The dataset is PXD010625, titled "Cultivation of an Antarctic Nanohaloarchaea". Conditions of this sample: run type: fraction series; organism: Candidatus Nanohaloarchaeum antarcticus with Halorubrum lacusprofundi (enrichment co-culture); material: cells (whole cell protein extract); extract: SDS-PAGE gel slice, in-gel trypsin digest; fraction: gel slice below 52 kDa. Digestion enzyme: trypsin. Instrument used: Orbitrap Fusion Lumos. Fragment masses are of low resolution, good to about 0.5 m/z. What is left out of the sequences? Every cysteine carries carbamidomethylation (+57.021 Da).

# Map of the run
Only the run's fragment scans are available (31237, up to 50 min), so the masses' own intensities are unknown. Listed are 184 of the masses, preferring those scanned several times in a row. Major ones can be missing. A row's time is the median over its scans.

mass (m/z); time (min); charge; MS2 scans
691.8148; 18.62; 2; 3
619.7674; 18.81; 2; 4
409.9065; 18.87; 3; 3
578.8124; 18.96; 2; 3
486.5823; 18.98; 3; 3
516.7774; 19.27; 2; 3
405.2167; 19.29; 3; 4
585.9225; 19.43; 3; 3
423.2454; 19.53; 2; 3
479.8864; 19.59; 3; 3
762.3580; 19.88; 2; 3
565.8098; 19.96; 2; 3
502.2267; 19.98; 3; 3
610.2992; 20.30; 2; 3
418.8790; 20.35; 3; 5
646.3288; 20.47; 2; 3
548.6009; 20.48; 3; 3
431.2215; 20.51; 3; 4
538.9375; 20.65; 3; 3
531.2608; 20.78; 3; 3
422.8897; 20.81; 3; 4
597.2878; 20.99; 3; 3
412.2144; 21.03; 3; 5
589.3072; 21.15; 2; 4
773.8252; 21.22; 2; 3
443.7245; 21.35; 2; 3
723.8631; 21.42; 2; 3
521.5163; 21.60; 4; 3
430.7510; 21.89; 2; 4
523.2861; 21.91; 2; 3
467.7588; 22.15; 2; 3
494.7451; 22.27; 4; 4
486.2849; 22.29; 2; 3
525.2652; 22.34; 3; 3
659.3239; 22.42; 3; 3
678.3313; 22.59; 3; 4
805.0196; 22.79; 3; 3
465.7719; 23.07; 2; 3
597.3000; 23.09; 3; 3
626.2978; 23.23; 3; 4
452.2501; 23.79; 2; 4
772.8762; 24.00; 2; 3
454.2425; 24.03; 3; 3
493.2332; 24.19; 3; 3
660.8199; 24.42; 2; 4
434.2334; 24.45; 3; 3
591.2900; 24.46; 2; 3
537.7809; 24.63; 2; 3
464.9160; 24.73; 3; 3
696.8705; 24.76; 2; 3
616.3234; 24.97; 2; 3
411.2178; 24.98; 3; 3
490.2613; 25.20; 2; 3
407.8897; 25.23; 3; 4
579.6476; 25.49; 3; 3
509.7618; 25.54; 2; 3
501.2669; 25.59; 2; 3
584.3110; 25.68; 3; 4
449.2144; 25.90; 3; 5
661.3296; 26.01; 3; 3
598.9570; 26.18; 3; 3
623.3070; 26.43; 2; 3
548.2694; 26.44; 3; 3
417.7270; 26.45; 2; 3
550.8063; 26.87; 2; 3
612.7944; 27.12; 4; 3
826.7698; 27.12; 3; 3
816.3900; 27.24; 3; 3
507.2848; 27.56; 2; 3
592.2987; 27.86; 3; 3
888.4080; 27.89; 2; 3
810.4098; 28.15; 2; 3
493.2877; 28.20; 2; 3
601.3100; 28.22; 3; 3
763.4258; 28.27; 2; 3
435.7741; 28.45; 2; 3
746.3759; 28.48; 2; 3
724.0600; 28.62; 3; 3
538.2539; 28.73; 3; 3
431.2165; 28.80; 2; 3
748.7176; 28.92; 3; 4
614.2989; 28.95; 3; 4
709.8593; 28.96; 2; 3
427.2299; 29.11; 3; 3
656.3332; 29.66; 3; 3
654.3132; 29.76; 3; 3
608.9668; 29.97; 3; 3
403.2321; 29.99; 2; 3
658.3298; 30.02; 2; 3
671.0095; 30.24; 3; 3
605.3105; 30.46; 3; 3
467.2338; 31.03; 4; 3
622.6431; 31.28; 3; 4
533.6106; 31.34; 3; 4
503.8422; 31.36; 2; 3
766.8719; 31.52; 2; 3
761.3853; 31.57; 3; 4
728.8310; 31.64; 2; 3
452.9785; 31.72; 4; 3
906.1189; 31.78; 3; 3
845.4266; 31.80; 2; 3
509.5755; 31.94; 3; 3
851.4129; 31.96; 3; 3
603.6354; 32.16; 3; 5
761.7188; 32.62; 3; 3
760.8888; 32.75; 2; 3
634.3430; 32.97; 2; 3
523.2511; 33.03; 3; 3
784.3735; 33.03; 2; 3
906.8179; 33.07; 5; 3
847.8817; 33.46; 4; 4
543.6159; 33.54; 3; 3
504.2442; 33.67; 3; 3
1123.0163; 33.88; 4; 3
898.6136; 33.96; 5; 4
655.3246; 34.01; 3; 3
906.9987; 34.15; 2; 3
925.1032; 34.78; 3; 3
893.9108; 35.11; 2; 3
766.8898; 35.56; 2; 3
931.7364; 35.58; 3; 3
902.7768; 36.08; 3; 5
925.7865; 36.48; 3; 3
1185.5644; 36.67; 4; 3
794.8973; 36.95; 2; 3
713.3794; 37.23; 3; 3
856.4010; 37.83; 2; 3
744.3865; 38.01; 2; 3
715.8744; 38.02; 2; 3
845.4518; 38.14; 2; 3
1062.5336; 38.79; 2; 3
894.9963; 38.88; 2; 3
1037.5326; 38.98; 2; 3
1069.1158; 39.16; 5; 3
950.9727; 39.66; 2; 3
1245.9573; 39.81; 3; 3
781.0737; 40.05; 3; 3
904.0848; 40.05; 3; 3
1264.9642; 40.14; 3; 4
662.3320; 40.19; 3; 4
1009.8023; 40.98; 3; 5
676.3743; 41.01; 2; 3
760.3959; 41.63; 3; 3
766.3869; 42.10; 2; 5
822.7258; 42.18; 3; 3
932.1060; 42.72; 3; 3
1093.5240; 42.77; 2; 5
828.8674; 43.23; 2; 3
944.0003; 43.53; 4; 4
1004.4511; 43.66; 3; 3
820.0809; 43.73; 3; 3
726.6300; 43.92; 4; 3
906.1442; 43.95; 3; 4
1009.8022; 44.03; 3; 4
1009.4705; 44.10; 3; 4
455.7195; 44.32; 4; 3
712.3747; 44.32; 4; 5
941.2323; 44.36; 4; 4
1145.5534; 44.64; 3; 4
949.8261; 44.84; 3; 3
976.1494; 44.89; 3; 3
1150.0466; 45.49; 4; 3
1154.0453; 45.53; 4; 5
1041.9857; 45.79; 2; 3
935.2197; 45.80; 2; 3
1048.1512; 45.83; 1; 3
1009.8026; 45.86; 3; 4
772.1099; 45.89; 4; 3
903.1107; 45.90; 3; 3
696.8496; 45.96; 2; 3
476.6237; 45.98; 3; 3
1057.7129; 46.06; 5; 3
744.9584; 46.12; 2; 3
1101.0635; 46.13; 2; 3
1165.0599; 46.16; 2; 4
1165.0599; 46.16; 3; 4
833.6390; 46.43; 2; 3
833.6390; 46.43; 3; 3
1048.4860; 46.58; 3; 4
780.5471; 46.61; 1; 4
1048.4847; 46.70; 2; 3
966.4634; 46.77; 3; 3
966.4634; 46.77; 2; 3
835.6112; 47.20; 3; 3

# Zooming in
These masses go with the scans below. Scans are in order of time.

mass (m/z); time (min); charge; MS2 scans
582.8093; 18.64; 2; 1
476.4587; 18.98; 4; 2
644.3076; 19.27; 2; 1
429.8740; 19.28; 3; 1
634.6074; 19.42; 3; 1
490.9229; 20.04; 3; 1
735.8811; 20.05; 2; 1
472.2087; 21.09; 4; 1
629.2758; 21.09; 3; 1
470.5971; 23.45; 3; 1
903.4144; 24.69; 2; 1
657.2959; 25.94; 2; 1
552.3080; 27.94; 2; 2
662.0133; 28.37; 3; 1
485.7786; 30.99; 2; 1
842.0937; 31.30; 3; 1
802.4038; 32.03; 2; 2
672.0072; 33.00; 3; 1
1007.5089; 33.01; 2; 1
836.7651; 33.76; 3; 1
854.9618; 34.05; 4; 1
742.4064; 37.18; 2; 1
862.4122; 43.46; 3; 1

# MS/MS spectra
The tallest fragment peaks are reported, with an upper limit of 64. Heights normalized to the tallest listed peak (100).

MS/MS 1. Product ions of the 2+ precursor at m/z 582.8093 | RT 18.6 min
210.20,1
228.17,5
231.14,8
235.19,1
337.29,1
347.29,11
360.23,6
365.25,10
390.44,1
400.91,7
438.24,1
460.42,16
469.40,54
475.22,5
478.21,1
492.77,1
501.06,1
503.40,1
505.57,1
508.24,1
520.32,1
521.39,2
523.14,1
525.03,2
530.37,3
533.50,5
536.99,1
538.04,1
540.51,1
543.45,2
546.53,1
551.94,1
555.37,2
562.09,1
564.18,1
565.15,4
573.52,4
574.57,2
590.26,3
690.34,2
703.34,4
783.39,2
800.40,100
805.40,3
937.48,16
What it could be:
- VKHPIDDGQR 99%
Peak identities:
- y3, 360.23
- y4, 475.22
- y5, 590.26
- y6, 703.34
- y7, 800.40
- y7^2, 400.91
- y8, 937.48
- y8^2, 469.40
- y9^2, 533.50
- b2, 228.17
- b3, 365.25
- b7, 805.40
- y7-NH3, 783.39
- y8-H2O^2, 460.42
- b3-H2O, 347.29

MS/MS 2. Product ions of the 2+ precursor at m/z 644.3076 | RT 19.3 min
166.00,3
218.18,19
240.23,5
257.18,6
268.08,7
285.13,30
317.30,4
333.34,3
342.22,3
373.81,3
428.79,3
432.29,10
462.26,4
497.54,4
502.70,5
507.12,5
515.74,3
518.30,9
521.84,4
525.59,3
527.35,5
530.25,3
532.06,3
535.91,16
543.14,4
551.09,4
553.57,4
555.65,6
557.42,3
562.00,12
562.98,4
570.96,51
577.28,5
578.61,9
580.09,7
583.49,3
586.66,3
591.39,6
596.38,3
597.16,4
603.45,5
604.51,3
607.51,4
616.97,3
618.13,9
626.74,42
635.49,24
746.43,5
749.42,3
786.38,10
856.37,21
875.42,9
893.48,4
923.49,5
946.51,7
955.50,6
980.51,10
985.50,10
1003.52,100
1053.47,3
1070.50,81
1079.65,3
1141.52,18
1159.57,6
What it could be:
- FHGGGREDVDAK 99%
Peak identities:
- y2, 218.18
- y3, 333.34
- y4, 432.29
- y9, 946.51
- y10, 1003.52
- y11^2, 570.96
- b2, 285.13
- b3, 342.22
- b8, 856.37
- b9, 955.50
- b10, 1070.50
- b10^2, 535.91
- b11, 1141.52
- y5-NH3, 530.25
- y10-H2O, 985.50
- y11-H2O^2, 562.00
- b10-NH3, 1053.47
- a2, 257.18
- precursor-H2O^2, 635.49

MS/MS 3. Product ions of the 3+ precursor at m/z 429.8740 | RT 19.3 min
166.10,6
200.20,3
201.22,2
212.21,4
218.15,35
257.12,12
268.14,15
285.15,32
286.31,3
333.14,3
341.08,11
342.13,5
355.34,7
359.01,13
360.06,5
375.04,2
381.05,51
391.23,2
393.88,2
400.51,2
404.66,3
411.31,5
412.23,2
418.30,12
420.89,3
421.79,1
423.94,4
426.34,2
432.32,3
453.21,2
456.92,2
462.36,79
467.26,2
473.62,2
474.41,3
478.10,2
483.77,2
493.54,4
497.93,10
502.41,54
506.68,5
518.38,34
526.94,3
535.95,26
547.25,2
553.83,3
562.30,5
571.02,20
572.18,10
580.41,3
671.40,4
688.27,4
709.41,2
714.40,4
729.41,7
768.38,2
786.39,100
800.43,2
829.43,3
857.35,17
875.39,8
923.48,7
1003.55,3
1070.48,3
Same neutral mass as scan 2, at another charge and at about the same time. Recurring here: scan 2's b2, b10, b10^2, y2, y3, y4, y10 and y11^2.
What it could be:
- FHGGGREDVDAK 99%
Peak identities:
- y2, 218.15
- y3, 333.14
- y4, 432.32
- y5, 547.25
- y10, 1003.55
- y10^2, 502.41
- y11^2, 571.02
- b2, 285.15
- b10, 1070.48
- b10^2, 535.95
- b2-NH3, 268.14
- a2, 257.12

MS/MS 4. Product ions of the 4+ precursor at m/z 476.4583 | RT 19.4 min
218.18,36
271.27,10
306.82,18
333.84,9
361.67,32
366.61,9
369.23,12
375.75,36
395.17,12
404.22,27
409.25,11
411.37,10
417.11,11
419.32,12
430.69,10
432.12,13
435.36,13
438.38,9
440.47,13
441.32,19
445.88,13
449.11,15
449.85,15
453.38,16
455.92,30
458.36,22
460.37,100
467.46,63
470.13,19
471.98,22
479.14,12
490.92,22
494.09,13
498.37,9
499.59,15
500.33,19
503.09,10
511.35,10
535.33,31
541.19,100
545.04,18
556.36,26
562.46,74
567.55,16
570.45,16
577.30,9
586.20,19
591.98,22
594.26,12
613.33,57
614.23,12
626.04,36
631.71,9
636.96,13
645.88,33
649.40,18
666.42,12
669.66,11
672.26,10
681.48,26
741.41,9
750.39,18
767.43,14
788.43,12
What it could be:
- RPDEDHM[Oxidation]TYEAHADAK selected as M+1 99%
Peak identities:
- y2, 218.18
- y4, 404.22
- y5, 541.19
- y7, 741.41
- y13^2, 767.43
- b3, 369.23
- b5, 613.33
- b6, 750.39
- b6^2, 375.75
- b11^2, 681.48
- b14^3, 562.46
- b5 13C, 614.23

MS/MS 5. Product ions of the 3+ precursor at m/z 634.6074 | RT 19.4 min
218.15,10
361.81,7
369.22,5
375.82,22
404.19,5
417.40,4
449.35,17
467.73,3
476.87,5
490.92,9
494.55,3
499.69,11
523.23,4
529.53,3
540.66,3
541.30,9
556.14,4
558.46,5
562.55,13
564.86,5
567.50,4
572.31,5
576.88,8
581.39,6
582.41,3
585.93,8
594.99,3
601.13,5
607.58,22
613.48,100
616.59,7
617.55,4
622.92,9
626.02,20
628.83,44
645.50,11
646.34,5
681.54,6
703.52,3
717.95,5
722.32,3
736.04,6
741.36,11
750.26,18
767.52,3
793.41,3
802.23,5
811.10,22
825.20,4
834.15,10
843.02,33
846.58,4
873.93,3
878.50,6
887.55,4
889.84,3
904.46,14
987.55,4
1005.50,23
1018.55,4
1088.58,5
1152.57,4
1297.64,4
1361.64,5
What it could be:
- RPDEDHM[Oxidation]TYEAHADAK 99%
Peak identities:
- y2, 218.15
- y4, 404.19
- y5, 541.30
- y7, 741.36
- y8, 904.46
- y9, 1005.50
- y10, 1152.57
- y11^2, 645.50
- y13^2, 767.52
- b3, 369.22
- b5, 613.48
- b6, 750.26
- b6^2, 375.82
- b7^2, 449.35
- b8^2, 499.69
- b9^2, 581.39
- b11, 1361.64
- b11^2, 681.54
- b14^2, 843.02
- b14^3, 562.55
- b15^2, 878.50
- b8-H2O^2, 490.92
- a6, 722.32
- b14-H2O^2 or b14-NH3^2, 834.15
- precursor-H2O^3, 628.83

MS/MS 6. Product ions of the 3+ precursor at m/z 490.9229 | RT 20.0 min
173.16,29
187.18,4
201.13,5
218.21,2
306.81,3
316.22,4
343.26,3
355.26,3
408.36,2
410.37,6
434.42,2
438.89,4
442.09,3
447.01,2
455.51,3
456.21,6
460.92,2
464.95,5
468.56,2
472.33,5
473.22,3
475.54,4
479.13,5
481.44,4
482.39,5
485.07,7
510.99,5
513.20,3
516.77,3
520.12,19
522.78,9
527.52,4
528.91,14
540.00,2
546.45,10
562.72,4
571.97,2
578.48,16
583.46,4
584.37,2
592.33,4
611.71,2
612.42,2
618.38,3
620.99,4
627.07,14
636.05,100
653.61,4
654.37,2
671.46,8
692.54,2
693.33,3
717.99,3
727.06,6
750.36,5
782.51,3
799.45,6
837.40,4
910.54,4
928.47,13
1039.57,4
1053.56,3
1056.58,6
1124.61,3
What it could be:
- SIDVQEQSKTHAK 99%
Peak identities:
- y2, 218.21
- y3, 355.26
- y6, 671.46
- y7, 799.45
- y8, 928.47
- y8^2, 464.95
- y9, 1056.58
- y9^2, 528.91
- y10^2, 578.48
- y11^2, 636.05
- y12^2, 692.54
- b3, 316.22
- y9-NH3, 1039.57
- a2, 173.16
- y9-H2O^2 or y9-NH3^2, 520.12
- y11-H2O^2 or b11^2, 627.07

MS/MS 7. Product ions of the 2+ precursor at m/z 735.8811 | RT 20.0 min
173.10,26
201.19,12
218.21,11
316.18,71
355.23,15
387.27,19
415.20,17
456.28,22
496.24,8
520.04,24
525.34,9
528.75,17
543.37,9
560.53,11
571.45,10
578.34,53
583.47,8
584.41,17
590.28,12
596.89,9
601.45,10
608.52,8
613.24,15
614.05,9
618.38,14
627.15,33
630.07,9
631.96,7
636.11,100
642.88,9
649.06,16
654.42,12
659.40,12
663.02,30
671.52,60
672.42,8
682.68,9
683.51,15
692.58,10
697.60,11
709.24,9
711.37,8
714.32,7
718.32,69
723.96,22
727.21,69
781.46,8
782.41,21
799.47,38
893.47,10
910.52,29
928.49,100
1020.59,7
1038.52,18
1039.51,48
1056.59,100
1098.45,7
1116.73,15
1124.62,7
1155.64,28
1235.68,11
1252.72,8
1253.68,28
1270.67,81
The same neutral mass as scan 6, at another charge and at about the same time. Recurring here: that scan's y6, y7, y8, y9, y9^2, y10^2, y11^2 and y12^2.
What it could be:
- SIDVQEQSKTHAK 99%
Peak identities:
- y2, 218.21
- y3, 355.23
- y4, 456.28
- y5, 584.41
- y6, 671.52
- y7, 799.47
- y8, 928.49
- y9, 1056.59
- y9^2, 528.75
- y10, 1155.64
- y10^2, 578.34
- y11, 1270.67
- y11^2, 636.11
- y12^2, 692.58
- b2, 201.19
- b3, 316.18
- b4, 415.20
- b5, 543.37
- b10, 1116.73
- b11, 1253.68
- b12^2, 663.02
- y7-H2O, 781.46
- y8-H2O, 910.52
- y9-H2O, 1038.52
- y9-NH3, 1039.51
- b5-H2O, 525.34
- b10-H2O, 1098.45
- b11-H2O, 1235.68
- a2, 173.10
- a4, 387.27
- y6-NH3 or b6-H2O, 654.42
- b7-H2O or y7-NH3, 782.41
- precursor-H2O^2, 727.21

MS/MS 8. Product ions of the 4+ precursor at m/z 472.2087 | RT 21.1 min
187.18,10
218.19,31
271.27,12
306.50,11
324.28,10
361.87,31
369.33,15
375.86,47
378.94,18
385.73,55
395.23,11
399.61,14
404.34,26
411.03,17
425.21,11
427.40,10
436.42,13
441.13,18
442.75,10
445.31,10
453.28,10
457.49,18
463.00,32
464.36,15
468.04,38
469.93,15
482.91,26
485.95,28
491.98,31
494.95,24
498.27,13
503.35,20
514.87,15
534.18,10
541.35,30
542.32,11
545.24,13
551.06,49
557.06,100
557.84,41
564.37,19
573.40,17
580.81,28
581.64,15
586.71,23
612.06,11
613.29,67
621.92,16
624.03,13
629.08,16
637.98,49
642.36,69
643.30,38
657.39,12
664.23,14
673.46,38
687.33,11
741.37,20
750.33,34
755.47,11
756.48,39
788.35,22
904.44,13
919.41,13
Against scan 5, the neutral mass is about 15.99 Da lighter. Shared peaks include that scan's b5, b6, b6^2, y2, y4, y5, y7 and y8. Moved by the same mass, divided by the ion's charge: that scan's b8^2 to 491.98, b9^2 to 573.40, b11^2 to 673.46, b14^3 to 557.06.
What it could be:
- RPDEDHMTYEAHADAK 99%
Peak identities:
- y2, 218.19
- y4, 404.34
- y5, 541.35
- y5^2, 271.27
- y7, 741.37
- y8, 904.44
- y9^2, 503.35
- b4, 498.27
- b5, 613.29
- b6, 750.33
- b6^2, 375.86
- b8^2, 491.98
- b9^2, 573.40
- b10^2, 637.98
- b11^2, 673.46
- b14^3, 557.06
- b8-H2O^2, 482.91
- b9-H2O^2, 564.37
- precursor-H2O^4, 468.04
- y5 13C, 542.32

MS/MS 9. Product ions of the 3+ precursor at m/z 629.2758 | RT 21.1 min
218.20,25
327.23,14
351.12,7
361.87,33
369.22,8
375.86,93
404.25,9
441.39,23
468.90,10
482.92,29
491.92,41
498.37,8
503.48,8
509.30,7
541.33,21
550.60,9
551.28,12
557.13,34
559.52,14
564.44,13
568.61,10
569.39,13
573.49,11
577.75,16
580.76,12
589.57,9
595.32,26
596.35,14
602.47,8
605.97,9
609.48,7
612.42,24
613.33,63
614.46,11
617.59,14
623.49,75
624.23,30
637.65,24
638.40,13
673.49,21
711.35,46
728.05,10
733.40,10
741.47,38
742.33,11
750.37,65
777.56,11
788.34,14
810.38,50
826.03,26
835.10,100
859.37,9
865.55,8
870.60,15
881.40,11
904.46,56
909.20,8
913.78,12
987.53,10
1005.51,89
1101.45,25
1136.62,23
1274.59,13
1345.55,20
The same neutral mass as scan 8, at another charge and at about the same time. Recurring here: that scan's b11^2, b14^3, y2, y4, y5, y7, y8 and y9^2.
What it could be:
- RPDEDHMTYEAHADAK 99%
Peak identities:
- y2, 218.20
- y4, 404.25
- y5, 541.33
- y6, 612.42
- y7, 741.47
- y8, 904.46
- y9, 1005.51
- y9^2, 503.48
- y10, 1136.62
- y15^2, 865.55
- b3, 369.22
- b4, 498.37
- b5, 613.33
- b6, 750.37
- b6^2, 375.86
- b7, 881.40
- b7^2, 441.39
- b8^2, 491.92
- b9^2, 573.49
- b10, 1274.59
- b11, 1345.55
- b11^2, 673.49
- b13^2, 777.56
- b14^2, 835.10
- b14^3, 557.13
- b15^2, 870.60
- b15^3, 580.76
- y9-H2O, 987.53
- b3-H2O, 351.12
- b8-H2O^2, 482.92
- b9-H2O^2, 564.44
- b14-H2O^2, 826.03
- b5-H2O or y6-NH3, 595.32
- y11^2 or b10^2, 637.65
- precursor-H2O^3, 623.49
- b5 13C, 614.46
- y7 13C, 742.33

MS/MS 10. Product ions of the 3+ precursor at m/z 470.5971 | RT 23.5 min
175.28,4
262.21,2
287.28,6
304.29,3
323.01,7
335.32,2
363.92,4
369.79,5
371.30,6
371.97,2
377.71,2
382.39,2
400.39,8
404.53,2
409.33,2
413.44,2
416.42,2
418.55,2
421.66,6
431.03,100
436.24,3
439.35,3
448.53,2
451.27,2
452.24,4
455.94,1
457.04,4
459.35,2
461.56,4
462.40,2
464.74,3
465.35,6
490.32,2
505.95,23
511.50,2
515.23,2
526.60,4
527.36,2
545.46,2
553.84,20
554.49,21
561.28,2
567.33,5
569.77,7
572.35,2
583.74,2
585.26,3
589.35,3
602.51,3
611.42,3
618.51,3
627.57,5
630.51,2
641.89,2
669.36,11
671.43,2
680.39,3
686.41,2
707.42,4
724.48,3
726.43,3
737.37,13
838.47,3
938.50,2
What it could be:
- FRPAIRPGDQPR 99%
Peak identities:
- y1, 175.28
- y3, 400.39
- y4, 515.23
- y5, 572.35
- y6, 669.36
- y6^2, 335.32
- y8, 938.50
- y10^2, 553.84
- b2, 304.29
- b6^2, 371.30
- b7, 838.47
- b8^2, 448.53
- b11^2, 618.51

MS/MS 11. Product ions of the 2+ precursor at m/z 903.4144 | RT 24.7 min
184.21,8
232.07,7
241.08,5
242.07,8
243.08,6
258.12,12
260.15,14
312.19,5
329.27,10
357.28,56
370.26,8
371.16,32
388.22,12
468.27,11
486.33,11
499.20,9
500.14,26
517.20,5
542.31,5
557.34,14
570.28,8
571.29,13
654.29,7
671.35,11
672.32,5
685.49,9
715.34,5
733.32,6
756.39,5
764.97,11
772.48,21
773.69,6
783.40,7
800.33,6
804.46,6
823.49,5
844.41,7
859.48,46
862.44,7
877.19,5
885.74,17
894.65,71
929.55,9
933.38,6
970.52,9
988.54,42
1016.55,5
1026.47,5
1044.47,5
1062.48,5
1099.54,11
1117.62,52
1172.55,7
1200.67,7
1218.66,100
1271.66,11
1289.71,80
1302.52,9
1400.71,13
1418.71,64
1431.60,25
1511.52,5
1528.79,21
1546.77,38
What it could be:
- QMQEATEESSQAEPLK 99%
Peak identities:
- y3, 357.28
- y4, 486.33
- y5, 557.34
- y6, 685.49
- y7, 772.48
- y8, 859.48
- y9, 988.54
- y10, 1117.62
- y11, 1218.66
- y12, 1289.71
- y13, 1418.71
- y14, 1546.77
- b3, 388.22
- b4, 517.20
- y4-H2O, 468.27
- y9-H2O, 970.52
- y10-H2O, 1099.54
- y11-H2O, 1200.67
- y12-H2O, 1271.66
- y13-H2O, 1400.71
- y14-H2O, 1528.79
- y14-H2O^2, 764.97
- b2-H2O, 242.07
- b3-H2O, 370.26
- b3-NH3, 371.16
- b4-H2O, 499.20
- b4-NH3, 500.14
- b5-H2O, 570.28
- b5-NH3, 571.29
- b6-H2O, 671.35
- b7-H2O, 800.33
- b8-H2O, 929.55
- b9-H2O, 1016.55
- b12-H2O, 1302.52
- b13-H2O, 1431.60
- a2, 232.07
- b2 or y2, 260.15
- precursor-H2O^2, 894.65

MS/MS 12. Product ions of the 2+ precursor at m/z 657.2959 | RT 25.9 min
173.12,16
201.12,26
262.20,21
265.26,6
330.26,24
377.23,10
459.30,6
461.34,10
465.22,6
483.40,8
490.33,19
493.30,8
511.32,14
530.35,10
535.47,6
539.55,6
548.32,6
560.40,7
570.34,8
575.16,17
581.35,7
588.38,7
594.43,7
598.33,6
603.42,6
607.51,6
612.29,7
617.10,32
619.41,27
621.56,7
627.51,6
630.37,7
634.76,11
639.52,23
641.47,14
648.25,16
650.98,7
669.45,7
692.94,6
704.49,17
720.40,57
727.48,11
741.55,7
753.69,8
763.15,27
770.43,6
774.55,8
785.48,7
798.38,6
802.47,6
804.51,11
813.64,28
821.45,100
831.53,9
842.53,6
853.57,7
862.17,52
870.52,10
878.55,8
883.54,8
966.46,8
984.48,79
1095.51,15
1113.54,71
What it could be:
- AEEYTTELDSR 99%
Peak identities:
- y2, 262.20
- y3, 377.23
- y4, 490.33
- y5, 619.41
- y6, 720.40
- y7, 821.45
- y8, 984.48
- y9, 1113.54
- b2, 201.12
- b3, 330.26
- b4, 493.30
- b5, 594.43
- y7-NH3, 804.51
- y8-H2O, 966.46
- y9-H2O, 1095.51
- y9-H2O^2, 548.32
- a2, 173.12
- a4, 465.22
- precursor-H2O^2, 648.25

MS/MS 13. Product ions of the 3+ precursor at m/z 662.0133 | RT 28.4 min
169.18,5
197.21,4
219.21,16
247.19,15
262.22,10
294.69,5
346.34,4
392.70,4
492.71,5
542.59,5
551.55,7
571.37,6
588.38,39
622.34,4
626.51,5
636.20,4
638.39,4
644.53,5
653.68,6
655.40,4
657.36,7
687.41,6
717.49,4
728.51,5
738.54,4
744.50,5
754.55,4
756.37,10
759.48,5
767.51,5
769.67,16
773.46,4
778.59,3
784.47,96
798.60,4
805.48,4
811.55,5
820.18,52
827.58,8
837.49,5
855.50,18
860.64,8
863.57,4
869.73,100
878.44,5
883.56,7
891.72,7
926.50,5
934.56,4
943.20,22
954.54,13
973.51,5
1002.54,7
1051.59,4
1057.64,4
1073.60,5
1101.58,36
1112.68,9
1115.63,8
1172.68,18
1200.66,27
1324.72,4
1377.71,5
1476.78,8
What it could be:
- VFVTGRPDTQVPVPNDSR 99%
Peak identities:
- y2, 262.22
- y5, 588.38
- y5^2, 294.69
- y6, 687.41
- y7, 784.47
- y8, 883.56
- y10, 1112.68
- y12, 1324.72
- y14^2, 769.67
- y15^2, 820.18
- y16^2, 869.73
- y17^2, 943.20
- b2, 247.19
- b3, 346.34
- b9, 973.51
- b10, 1101.58
- b10^2, 551.55
- b11, 1200.66
- y5-NH3, 571.37
- y7-NH3, 767.51
- b8-NH3, 855.50
- b14-H2O^2, 738.54
- a2, 219.21
- a11, 1172.68

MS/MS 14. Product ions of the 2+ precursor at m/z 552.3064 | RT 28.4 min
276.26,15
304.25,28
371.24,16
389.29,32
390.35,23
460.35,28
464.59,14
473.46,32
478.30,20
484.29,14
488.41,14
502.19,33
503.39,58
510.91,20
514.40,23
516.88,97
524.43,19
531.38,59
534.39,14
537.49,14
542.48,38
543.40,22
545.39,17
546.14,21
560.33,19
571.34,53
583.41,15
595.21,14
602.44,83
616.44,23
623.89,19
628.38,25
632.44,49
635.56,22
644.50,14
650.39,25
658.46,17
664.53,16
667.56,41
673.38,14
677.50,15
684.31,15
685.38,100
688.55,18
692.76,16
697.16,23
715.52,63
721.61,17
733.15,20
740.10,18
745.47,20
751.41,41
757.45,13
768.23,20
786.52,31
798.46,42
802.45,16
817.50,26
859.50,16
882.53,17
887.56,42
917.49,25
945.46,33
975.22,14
What it could be:
- TDTALVIGGTR 99%
Peak identities:
- y2, 276.26
- y5, 503.39
- y6, 602.44
- y7, 715.52
- y8, 786.52
- y9, 887.56
- b4, 389.29
- b4-H2O, 371.24
- b5-H2O, 484.29
- b6-H2O, 583.41
- b5 or y10^2, 502.19

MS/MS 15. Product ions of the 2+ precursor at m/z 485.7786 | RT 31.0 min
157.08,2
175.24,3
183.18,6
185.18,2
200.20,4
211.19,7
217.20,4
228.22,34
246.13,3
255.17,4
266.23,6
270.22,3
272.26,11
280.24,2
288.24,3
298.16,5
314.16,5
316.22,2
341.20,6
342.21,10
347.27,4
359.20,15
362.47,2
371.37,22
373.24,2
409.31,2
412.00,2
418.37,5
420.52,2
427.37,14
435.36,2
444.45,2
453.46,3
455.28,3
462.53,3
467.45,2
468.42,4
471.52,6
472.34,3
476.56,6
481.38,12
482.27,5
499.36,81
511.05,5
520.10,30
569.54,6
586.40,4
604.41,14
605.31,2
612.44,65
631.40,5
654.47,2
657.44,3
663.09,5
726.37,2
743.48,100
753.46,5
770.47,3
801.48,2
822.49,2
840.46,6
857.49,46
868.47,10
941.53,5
What it could be:
- LNMIQVPR 99%
Peak identities:
- y1, 175.24
- y2, 272.26
- y3, 371.37
- y4, 499.36
- y5, 612.44
- y6, 743.48
- y7, 857.49
- b2, 228.22
- b3, 359.20
- b4, 472.34
- y1-H2O, 157.08
- y2-NH3, 255.17
- y4-H2O, 481.38
- y7-NH3, 840.46
- b2-NH3, 211.19
- b3-H2O, 341.20
- b3-NH3, 342.21
- b4-NH3, 455.28
- a2, 200.20

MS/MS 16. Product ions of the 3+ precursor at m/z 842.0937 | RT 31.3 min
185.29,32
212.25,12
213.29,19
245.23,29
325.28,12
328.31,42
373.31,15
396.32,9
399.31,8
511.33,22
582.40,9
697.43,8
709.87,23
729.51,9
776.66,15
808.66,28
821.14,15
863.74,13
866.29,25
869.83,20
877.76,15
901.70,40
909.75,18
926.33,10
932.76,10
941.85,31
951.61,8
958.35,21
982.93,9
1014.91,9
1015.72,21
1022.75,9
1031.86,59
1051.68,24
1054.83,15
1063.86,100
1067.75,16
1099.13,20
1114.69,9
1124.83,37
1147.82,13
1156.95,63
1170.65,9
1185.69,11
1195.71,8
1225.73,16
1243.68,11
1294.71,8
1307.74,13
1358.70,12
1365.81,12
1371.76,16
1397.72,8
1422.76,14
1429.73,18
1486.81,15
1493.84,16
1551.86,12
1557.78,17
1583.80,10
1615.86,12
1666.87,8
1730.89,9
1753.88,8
What it could be:
- LVDAPNLADGEAVM[Oxidation]RVQGEGLKPE 99%
Peak identities:
- y2, 245.23
- y3, 373.31
- y7, 729.51
- y12, 1358.70
- y13, 1429.73
- y15, 1615.86
- y15^2, 808.66
- y16, 1730.89
- y16^2, 866.29
- y17^2, 901.70
- y18^2, 958.35
- y19^2, 1014.91
- y20^2, 1063.86
- y21^2, 1099.13
- y22^2, 1156.95
- b2, 213.29
- b3, 328.31
- b4, 399.31
- y20-H2O^2, 1054.83
- y22-H2O^2, 1147.82
- b15-NH3, 1551.86
- b21-H2O^2, 1067.75
- a2, 185.29
- a6, 582.40

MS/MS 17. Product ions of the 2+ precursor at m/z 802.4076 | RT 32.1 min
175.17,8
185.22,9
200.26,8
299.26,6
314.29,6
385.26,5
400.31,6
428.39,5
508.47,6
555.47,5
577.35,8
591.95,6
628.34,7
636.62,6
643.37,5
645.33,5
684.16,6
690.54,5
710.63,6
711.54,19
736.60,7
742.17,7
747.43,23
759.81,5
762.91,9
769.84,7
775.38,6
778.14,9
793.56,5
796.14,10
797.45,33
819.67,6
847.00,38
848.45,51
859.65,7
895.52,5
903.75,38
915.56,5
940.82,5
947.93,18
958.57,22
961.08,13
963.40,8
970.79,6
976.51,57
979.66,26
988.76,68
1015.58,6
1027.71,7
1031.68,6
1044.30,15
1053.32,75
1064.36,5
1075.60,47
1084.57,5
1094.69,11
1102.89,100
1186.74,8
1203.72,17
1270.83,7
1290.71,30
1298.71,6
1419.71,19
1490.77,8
What it could be:
- IAESQVQTGLDRWT 99%
Peak identities:
- y4, 577.35
- y5, 690.54
- y6, 747.43
- y7, 848.45
- y8, 976.51
- y9, 1075.60
- y10, 1203.72
- y11, 1290.71
- y12, 1419.71
- y12^2, 710.63
- y13, 1490.77
- b2, 185.22
- b3, 314.29
- b6, 628.34
- b10, 1027.71
- b12, 1298.71
- y8-H2O, 958.57
- precursor-H2O^2, 793.56

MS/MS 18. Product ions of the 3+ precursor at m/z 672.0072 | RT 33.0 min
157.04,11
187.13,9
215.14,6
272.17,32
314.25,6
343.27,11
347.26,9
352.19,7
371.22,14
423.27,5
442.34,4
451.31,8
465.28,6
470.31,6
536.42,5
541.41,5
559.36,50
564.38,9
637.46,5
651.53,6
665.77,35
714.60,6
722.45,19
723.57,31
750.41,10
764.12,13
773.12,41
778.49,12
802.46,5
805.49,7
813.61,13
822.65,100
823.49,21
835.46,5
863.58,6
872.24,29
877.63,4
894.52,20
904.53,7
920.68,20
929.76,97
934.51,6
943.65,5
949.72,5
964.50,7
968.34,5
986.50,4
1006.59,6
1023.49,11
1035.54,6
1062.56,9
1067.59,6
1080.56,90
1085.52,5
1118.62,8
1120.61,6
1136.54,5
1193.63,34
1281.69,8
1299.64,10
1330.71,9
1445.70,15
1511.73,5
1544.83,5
What it could be:
- GVDVVVDHIGEATYPDSLK 99%
Peak identities:
- y3, 347.26
- y5, 559.36
- y6, 722.45
- y7, 823.49
- y8, 894.52
- y9, 1023.49
- y10, 1080.56
- y11, 1193.63
- y12, 1330.71
- y12^2, 665.77
- y13, 1445.70
- y13^2, 723.57
- y14, 1544.83
- y14^2, 773.12
- y15^2, 822.65
- y16^2, 872.24
- y17^2, 929.76
- b2, 157.04
- b3, 272.17
- b4, 371.22
- b5, 470.31
- b11, 1120.61
- y7-H2O, 805.49
- y9-NH3, 1006.59
- y10-H2O, 1062.56
- y14-H2O^2, 764.12
- y15-H2O^2, 813.61
- y17-H2O^2, 920.68
- a4, 343.27
- a5, 442.34

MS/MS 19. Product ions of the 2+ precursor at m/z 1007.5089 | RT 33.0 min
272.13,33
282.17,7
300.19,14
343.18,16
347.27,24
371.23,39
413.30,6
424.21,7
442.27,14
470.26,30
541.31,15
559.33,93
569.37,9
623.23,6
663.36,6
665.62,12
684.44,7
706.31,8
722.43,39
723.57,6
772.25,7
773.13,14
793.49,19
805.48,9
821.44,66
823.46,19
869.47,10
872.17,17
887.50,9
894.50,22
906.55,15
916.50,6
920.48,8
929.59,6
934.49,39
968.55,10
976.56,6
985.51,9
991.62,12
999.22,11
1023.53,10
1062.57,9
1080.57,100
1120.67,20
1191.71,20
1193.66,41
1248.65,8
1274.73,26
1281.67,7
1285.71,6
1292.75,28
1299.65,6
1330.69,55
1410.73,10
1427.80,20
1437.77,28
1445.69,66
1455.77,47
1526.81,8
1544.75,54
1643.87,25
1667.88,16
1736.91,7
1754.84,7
Same neutral mass as scan 18, at another charge and at about the same time. Recurring here: scan 18's y10, y11, y12, y13, y14, y14^2, y16^2 and y17^2.
What it could be:
- GVDVVVDHIGEATYPDSLK 99%
Peak identities:
- y3, 347.27
- y5, 559.33
- y6, 722.43
- y7, 823.46
- y8, 894.50
- y9, 1023.53
- y10, 1080.57
- y11, 1193.66
- y12, 1330.69
- y13, 1445.69
- y14, 1544.75
- y14^2, 773.13
- y15, 1643.87
- y16^2, 872.17
- y17^2, 929.59
- b3, 272.13
- b4, 371.23
- b5, 470.26
- b6, 569.37
- b7, 684.44
- b8, 821.44
- b9, 934.49
- b10, 991.62
- b11, 1120.67
- b12, 1191.71
- b13, 1292.75
- b14, 1455.77
- b16, 1667.88
- b17, 1754.84
- y7-H2O, 805.48
- y10-H2O, 1062.57
- y14-H2O, 1526.81
- y17-H2O^2, 920.48
- b9-H2O, 916.50
- b13-H2O, 1274.73
- b14-H2O, 1437.77
- b17-H2O, 1736.91
- a4, 343.18
- a5, 442.27
- a8, 793.49
- a9, 906.55
- y13-H2O or a14, 1427.80

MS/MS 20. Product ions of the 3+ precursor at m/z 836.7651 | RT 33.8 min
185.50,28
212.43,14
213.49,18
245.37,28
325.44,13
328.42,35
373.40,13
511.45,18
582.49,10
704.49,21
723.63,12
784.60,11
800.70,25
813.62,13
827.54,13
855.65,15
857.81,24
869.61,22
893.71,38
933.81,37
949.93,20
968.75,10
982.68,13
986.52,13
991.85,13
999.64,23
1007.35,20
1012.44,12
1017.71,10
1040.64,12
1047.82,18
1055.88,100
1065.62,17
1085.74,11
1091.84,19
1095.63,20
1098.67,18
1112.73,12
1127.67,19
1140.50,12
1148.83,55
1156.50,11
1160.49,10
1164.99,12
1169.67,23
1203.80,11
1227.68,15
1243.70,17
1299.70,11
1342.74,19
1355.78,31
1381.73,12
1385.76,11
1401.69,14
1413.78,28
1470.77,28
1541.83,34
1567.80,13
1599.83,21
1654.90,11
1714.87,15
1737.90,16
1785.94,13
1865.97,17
Against scan 16, the neutral mass is about 15.99 Da lighter. Shared peaks include that scan's b2, b3, y2 and y3. Shifted by that mass, divided by the ion's charge: that scan's y12 to 1342.74, y13 to 1413.78, y15 to 1599.83, y15^2 to 800.70, y16 to 1714.87.
What it could be:
- LVDAPNLADGEAVMRVQGEGLKPE 99%
Peak identities:
- y2, 245.37
- y3, 373.40
- y10, 1112.73
- y11, 1243.70
- y12, 1342.74
- y13, 1413.78
- y15, 1599.83
- y15^2, 800.70
- y16, 1714.87
- y17, 1785.94
- y17^2, 893.71
- y19^2, 1007.35
- y20^2, 1055.88
- y20^3, 704.49
- y22^2, 1148.83
- b2, 213.49
- b3, 328.42
- b7, 723.63
- b11, 1095.63
- b20^2, 1012.44
- a6, 582.49
- y8 or y16^2, 857.81

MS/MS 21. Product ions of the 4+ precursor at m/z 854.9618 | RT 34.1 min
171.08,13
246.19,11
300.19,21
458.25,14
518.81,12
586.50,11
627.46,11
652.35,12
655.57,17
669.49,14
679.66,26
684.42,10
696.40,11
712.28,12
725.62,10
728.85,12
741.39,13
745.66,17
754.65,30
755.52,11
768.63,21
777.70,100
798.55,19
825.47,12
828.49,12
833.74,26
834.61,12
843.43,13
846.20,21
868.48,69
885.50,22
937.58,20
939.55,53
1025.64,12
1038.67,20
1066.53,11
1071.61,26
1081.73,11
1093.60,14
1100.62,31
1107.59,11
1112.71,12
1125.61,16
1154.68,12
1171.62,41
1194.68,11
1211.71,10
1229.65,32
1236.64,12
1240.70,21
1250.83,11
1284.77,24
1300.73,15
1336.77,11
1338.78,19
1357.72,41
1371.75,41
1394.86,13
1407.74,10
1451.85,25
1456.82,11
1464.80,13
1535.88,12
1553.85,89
What it could be:
- VAELGPNASGVEKGQTVLLPVGAGTWSTHVTAAAK 90%
Peak identities:
- y8, 798.55
- y9, 885.50
- y10, 1071.61
- y12, 1229.65
- y13, 1300.73
- y14, 1357.72
- y15, 1456.82
- y16, 1553.85
- y16^2, 777.70
- y19^2, 939.55
- b2, 171.08
- b3, 300.19
- b14^2, 655.57
- y11-H2O, 1154.68
- y16-H2O, 1535.88
- b12-NH3, 1107.59
- y9-NH3 or a10, 868.48
- y24^2 or y12-H2O, 1211.71

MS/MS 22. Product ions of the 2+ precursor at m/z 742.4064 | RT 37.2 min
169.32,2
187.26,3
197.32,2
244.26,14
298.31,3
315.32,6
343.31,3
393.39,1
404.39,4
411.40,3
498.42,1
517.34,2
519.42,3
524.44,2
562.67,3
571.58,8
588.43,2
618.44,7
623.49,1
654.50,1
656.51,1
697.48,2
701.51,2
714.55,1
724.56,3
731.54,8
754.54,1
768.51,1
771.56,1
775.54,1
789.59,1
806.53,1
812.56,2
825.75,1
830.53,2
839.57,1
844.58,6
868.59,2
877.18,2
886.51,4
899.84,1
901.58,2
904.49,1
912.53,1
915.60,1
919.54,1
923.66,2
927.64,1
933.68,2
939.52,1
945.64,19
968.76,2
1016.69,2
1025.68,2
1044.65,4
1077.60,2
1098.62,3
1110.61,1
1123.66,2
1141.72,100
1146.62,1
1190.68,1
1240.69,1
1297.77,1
What it could be:
- DAGVPVTLIVDSAAR 99%
Peak identities:
- y4, 404.39
- y5, 519.42
- y6, 618.44
- y7, 731.54
- y8, 844.58
- y9, 945.64
- y10, 1044.65
- y11, 1141.72
- y11^2, 571.58
- b2, 187.26
- b3, 244.26
- b4, 343.31
- y11-H2O, 1123.66
- a4, 315.32

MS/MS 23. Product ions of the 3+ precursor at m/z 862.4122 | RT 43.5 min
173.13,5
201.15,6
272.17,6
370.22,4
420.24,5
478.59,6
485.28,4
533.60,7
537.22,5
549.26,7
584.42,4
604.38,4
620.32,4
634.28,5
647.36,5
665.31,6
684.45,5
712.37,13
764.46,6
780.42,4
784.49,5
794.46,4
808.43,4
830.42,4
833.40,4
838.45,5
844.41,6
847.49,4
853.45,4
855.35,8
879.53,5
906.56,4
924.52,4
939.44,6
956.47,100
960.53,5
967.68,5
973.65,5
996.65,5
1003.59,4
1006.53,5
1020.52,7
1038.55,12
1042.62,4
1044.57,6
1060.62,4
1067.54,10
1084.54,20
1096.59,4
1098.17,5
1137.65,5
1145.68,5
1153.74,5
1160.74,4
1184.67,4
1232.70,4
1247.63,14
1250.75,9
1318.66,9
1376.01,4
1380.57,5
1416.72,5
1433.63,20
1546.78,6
What it could be:
- SLAYTFVANAIDAYQPFYEMNR selected as M+1 99%
Peak identities:
- y3, 420.24
- y4, 549.26
- y5, 712.37
- y7, 956.47
- y8, 1084.54
- y9, 1247.63
- y10, 1318.66
- y11, 1433.63
- y12, 1546.78
- b2, 201.15
- b8, 853.45
- b10, 1038.55
- y8-NH3, 1067.54
- b6-H2O, 665.31
- b7-H2O, 764.46
- b10-H2O, 1020.52
- a2, 173.13

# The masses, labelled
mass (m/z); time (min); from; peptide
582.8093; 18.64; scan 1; VKHPIDDGQR
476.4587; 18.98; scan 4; RPDEDHM[Oxidation]TYEAHADAK selected as M+1
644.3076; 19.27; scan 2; FHGGGREDVDAK
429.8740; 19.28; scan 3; FHGGGREDVDAK
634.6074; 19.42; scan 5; RPDEDHM[Oxidation]TYEAHADAK
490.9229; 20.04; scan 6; SIDVQEQSKTHAK
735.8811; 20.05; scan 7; SIDVQEQSKTHAK
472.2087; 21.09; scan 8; RPDEDHMTYEAHADAK
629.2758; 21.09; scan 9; RPDEDHMTYEAHADAK
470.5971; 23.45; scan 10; FRPAIRPGDQPR
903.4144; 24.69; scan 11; QMQEATEESSQAEPLK
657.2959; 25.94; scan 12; AEEYTTELDSR
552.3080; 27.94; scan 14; TDTALVIGGTR
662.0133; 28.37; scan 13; VFVTGRPDTQVPVPNDSR
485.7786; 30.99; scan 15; LNMIQVPR
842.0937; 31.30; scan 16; LVDAPNLADGEAVM[Oxidation]RVQGEGLKPE
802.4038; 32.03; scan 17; IAESQVQTGLDRWT
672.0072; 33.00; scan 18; GVDVVVDHIGEATYPDSLK
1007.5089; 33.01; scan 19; GVDVVVDHIGEATYPDSLK
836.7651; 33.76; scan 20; LVDAPNLADGEAVMRVQGEGLKPE
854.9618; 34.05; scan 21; VAELGPNASGVEKGQTVLLPVGAGTWSTHVTAAAK
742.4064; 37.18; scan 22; DAGVPVTLIVDSAAR
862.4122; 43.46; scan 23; SLAYTFVANAIDAYQPFYEMNR selected as M+1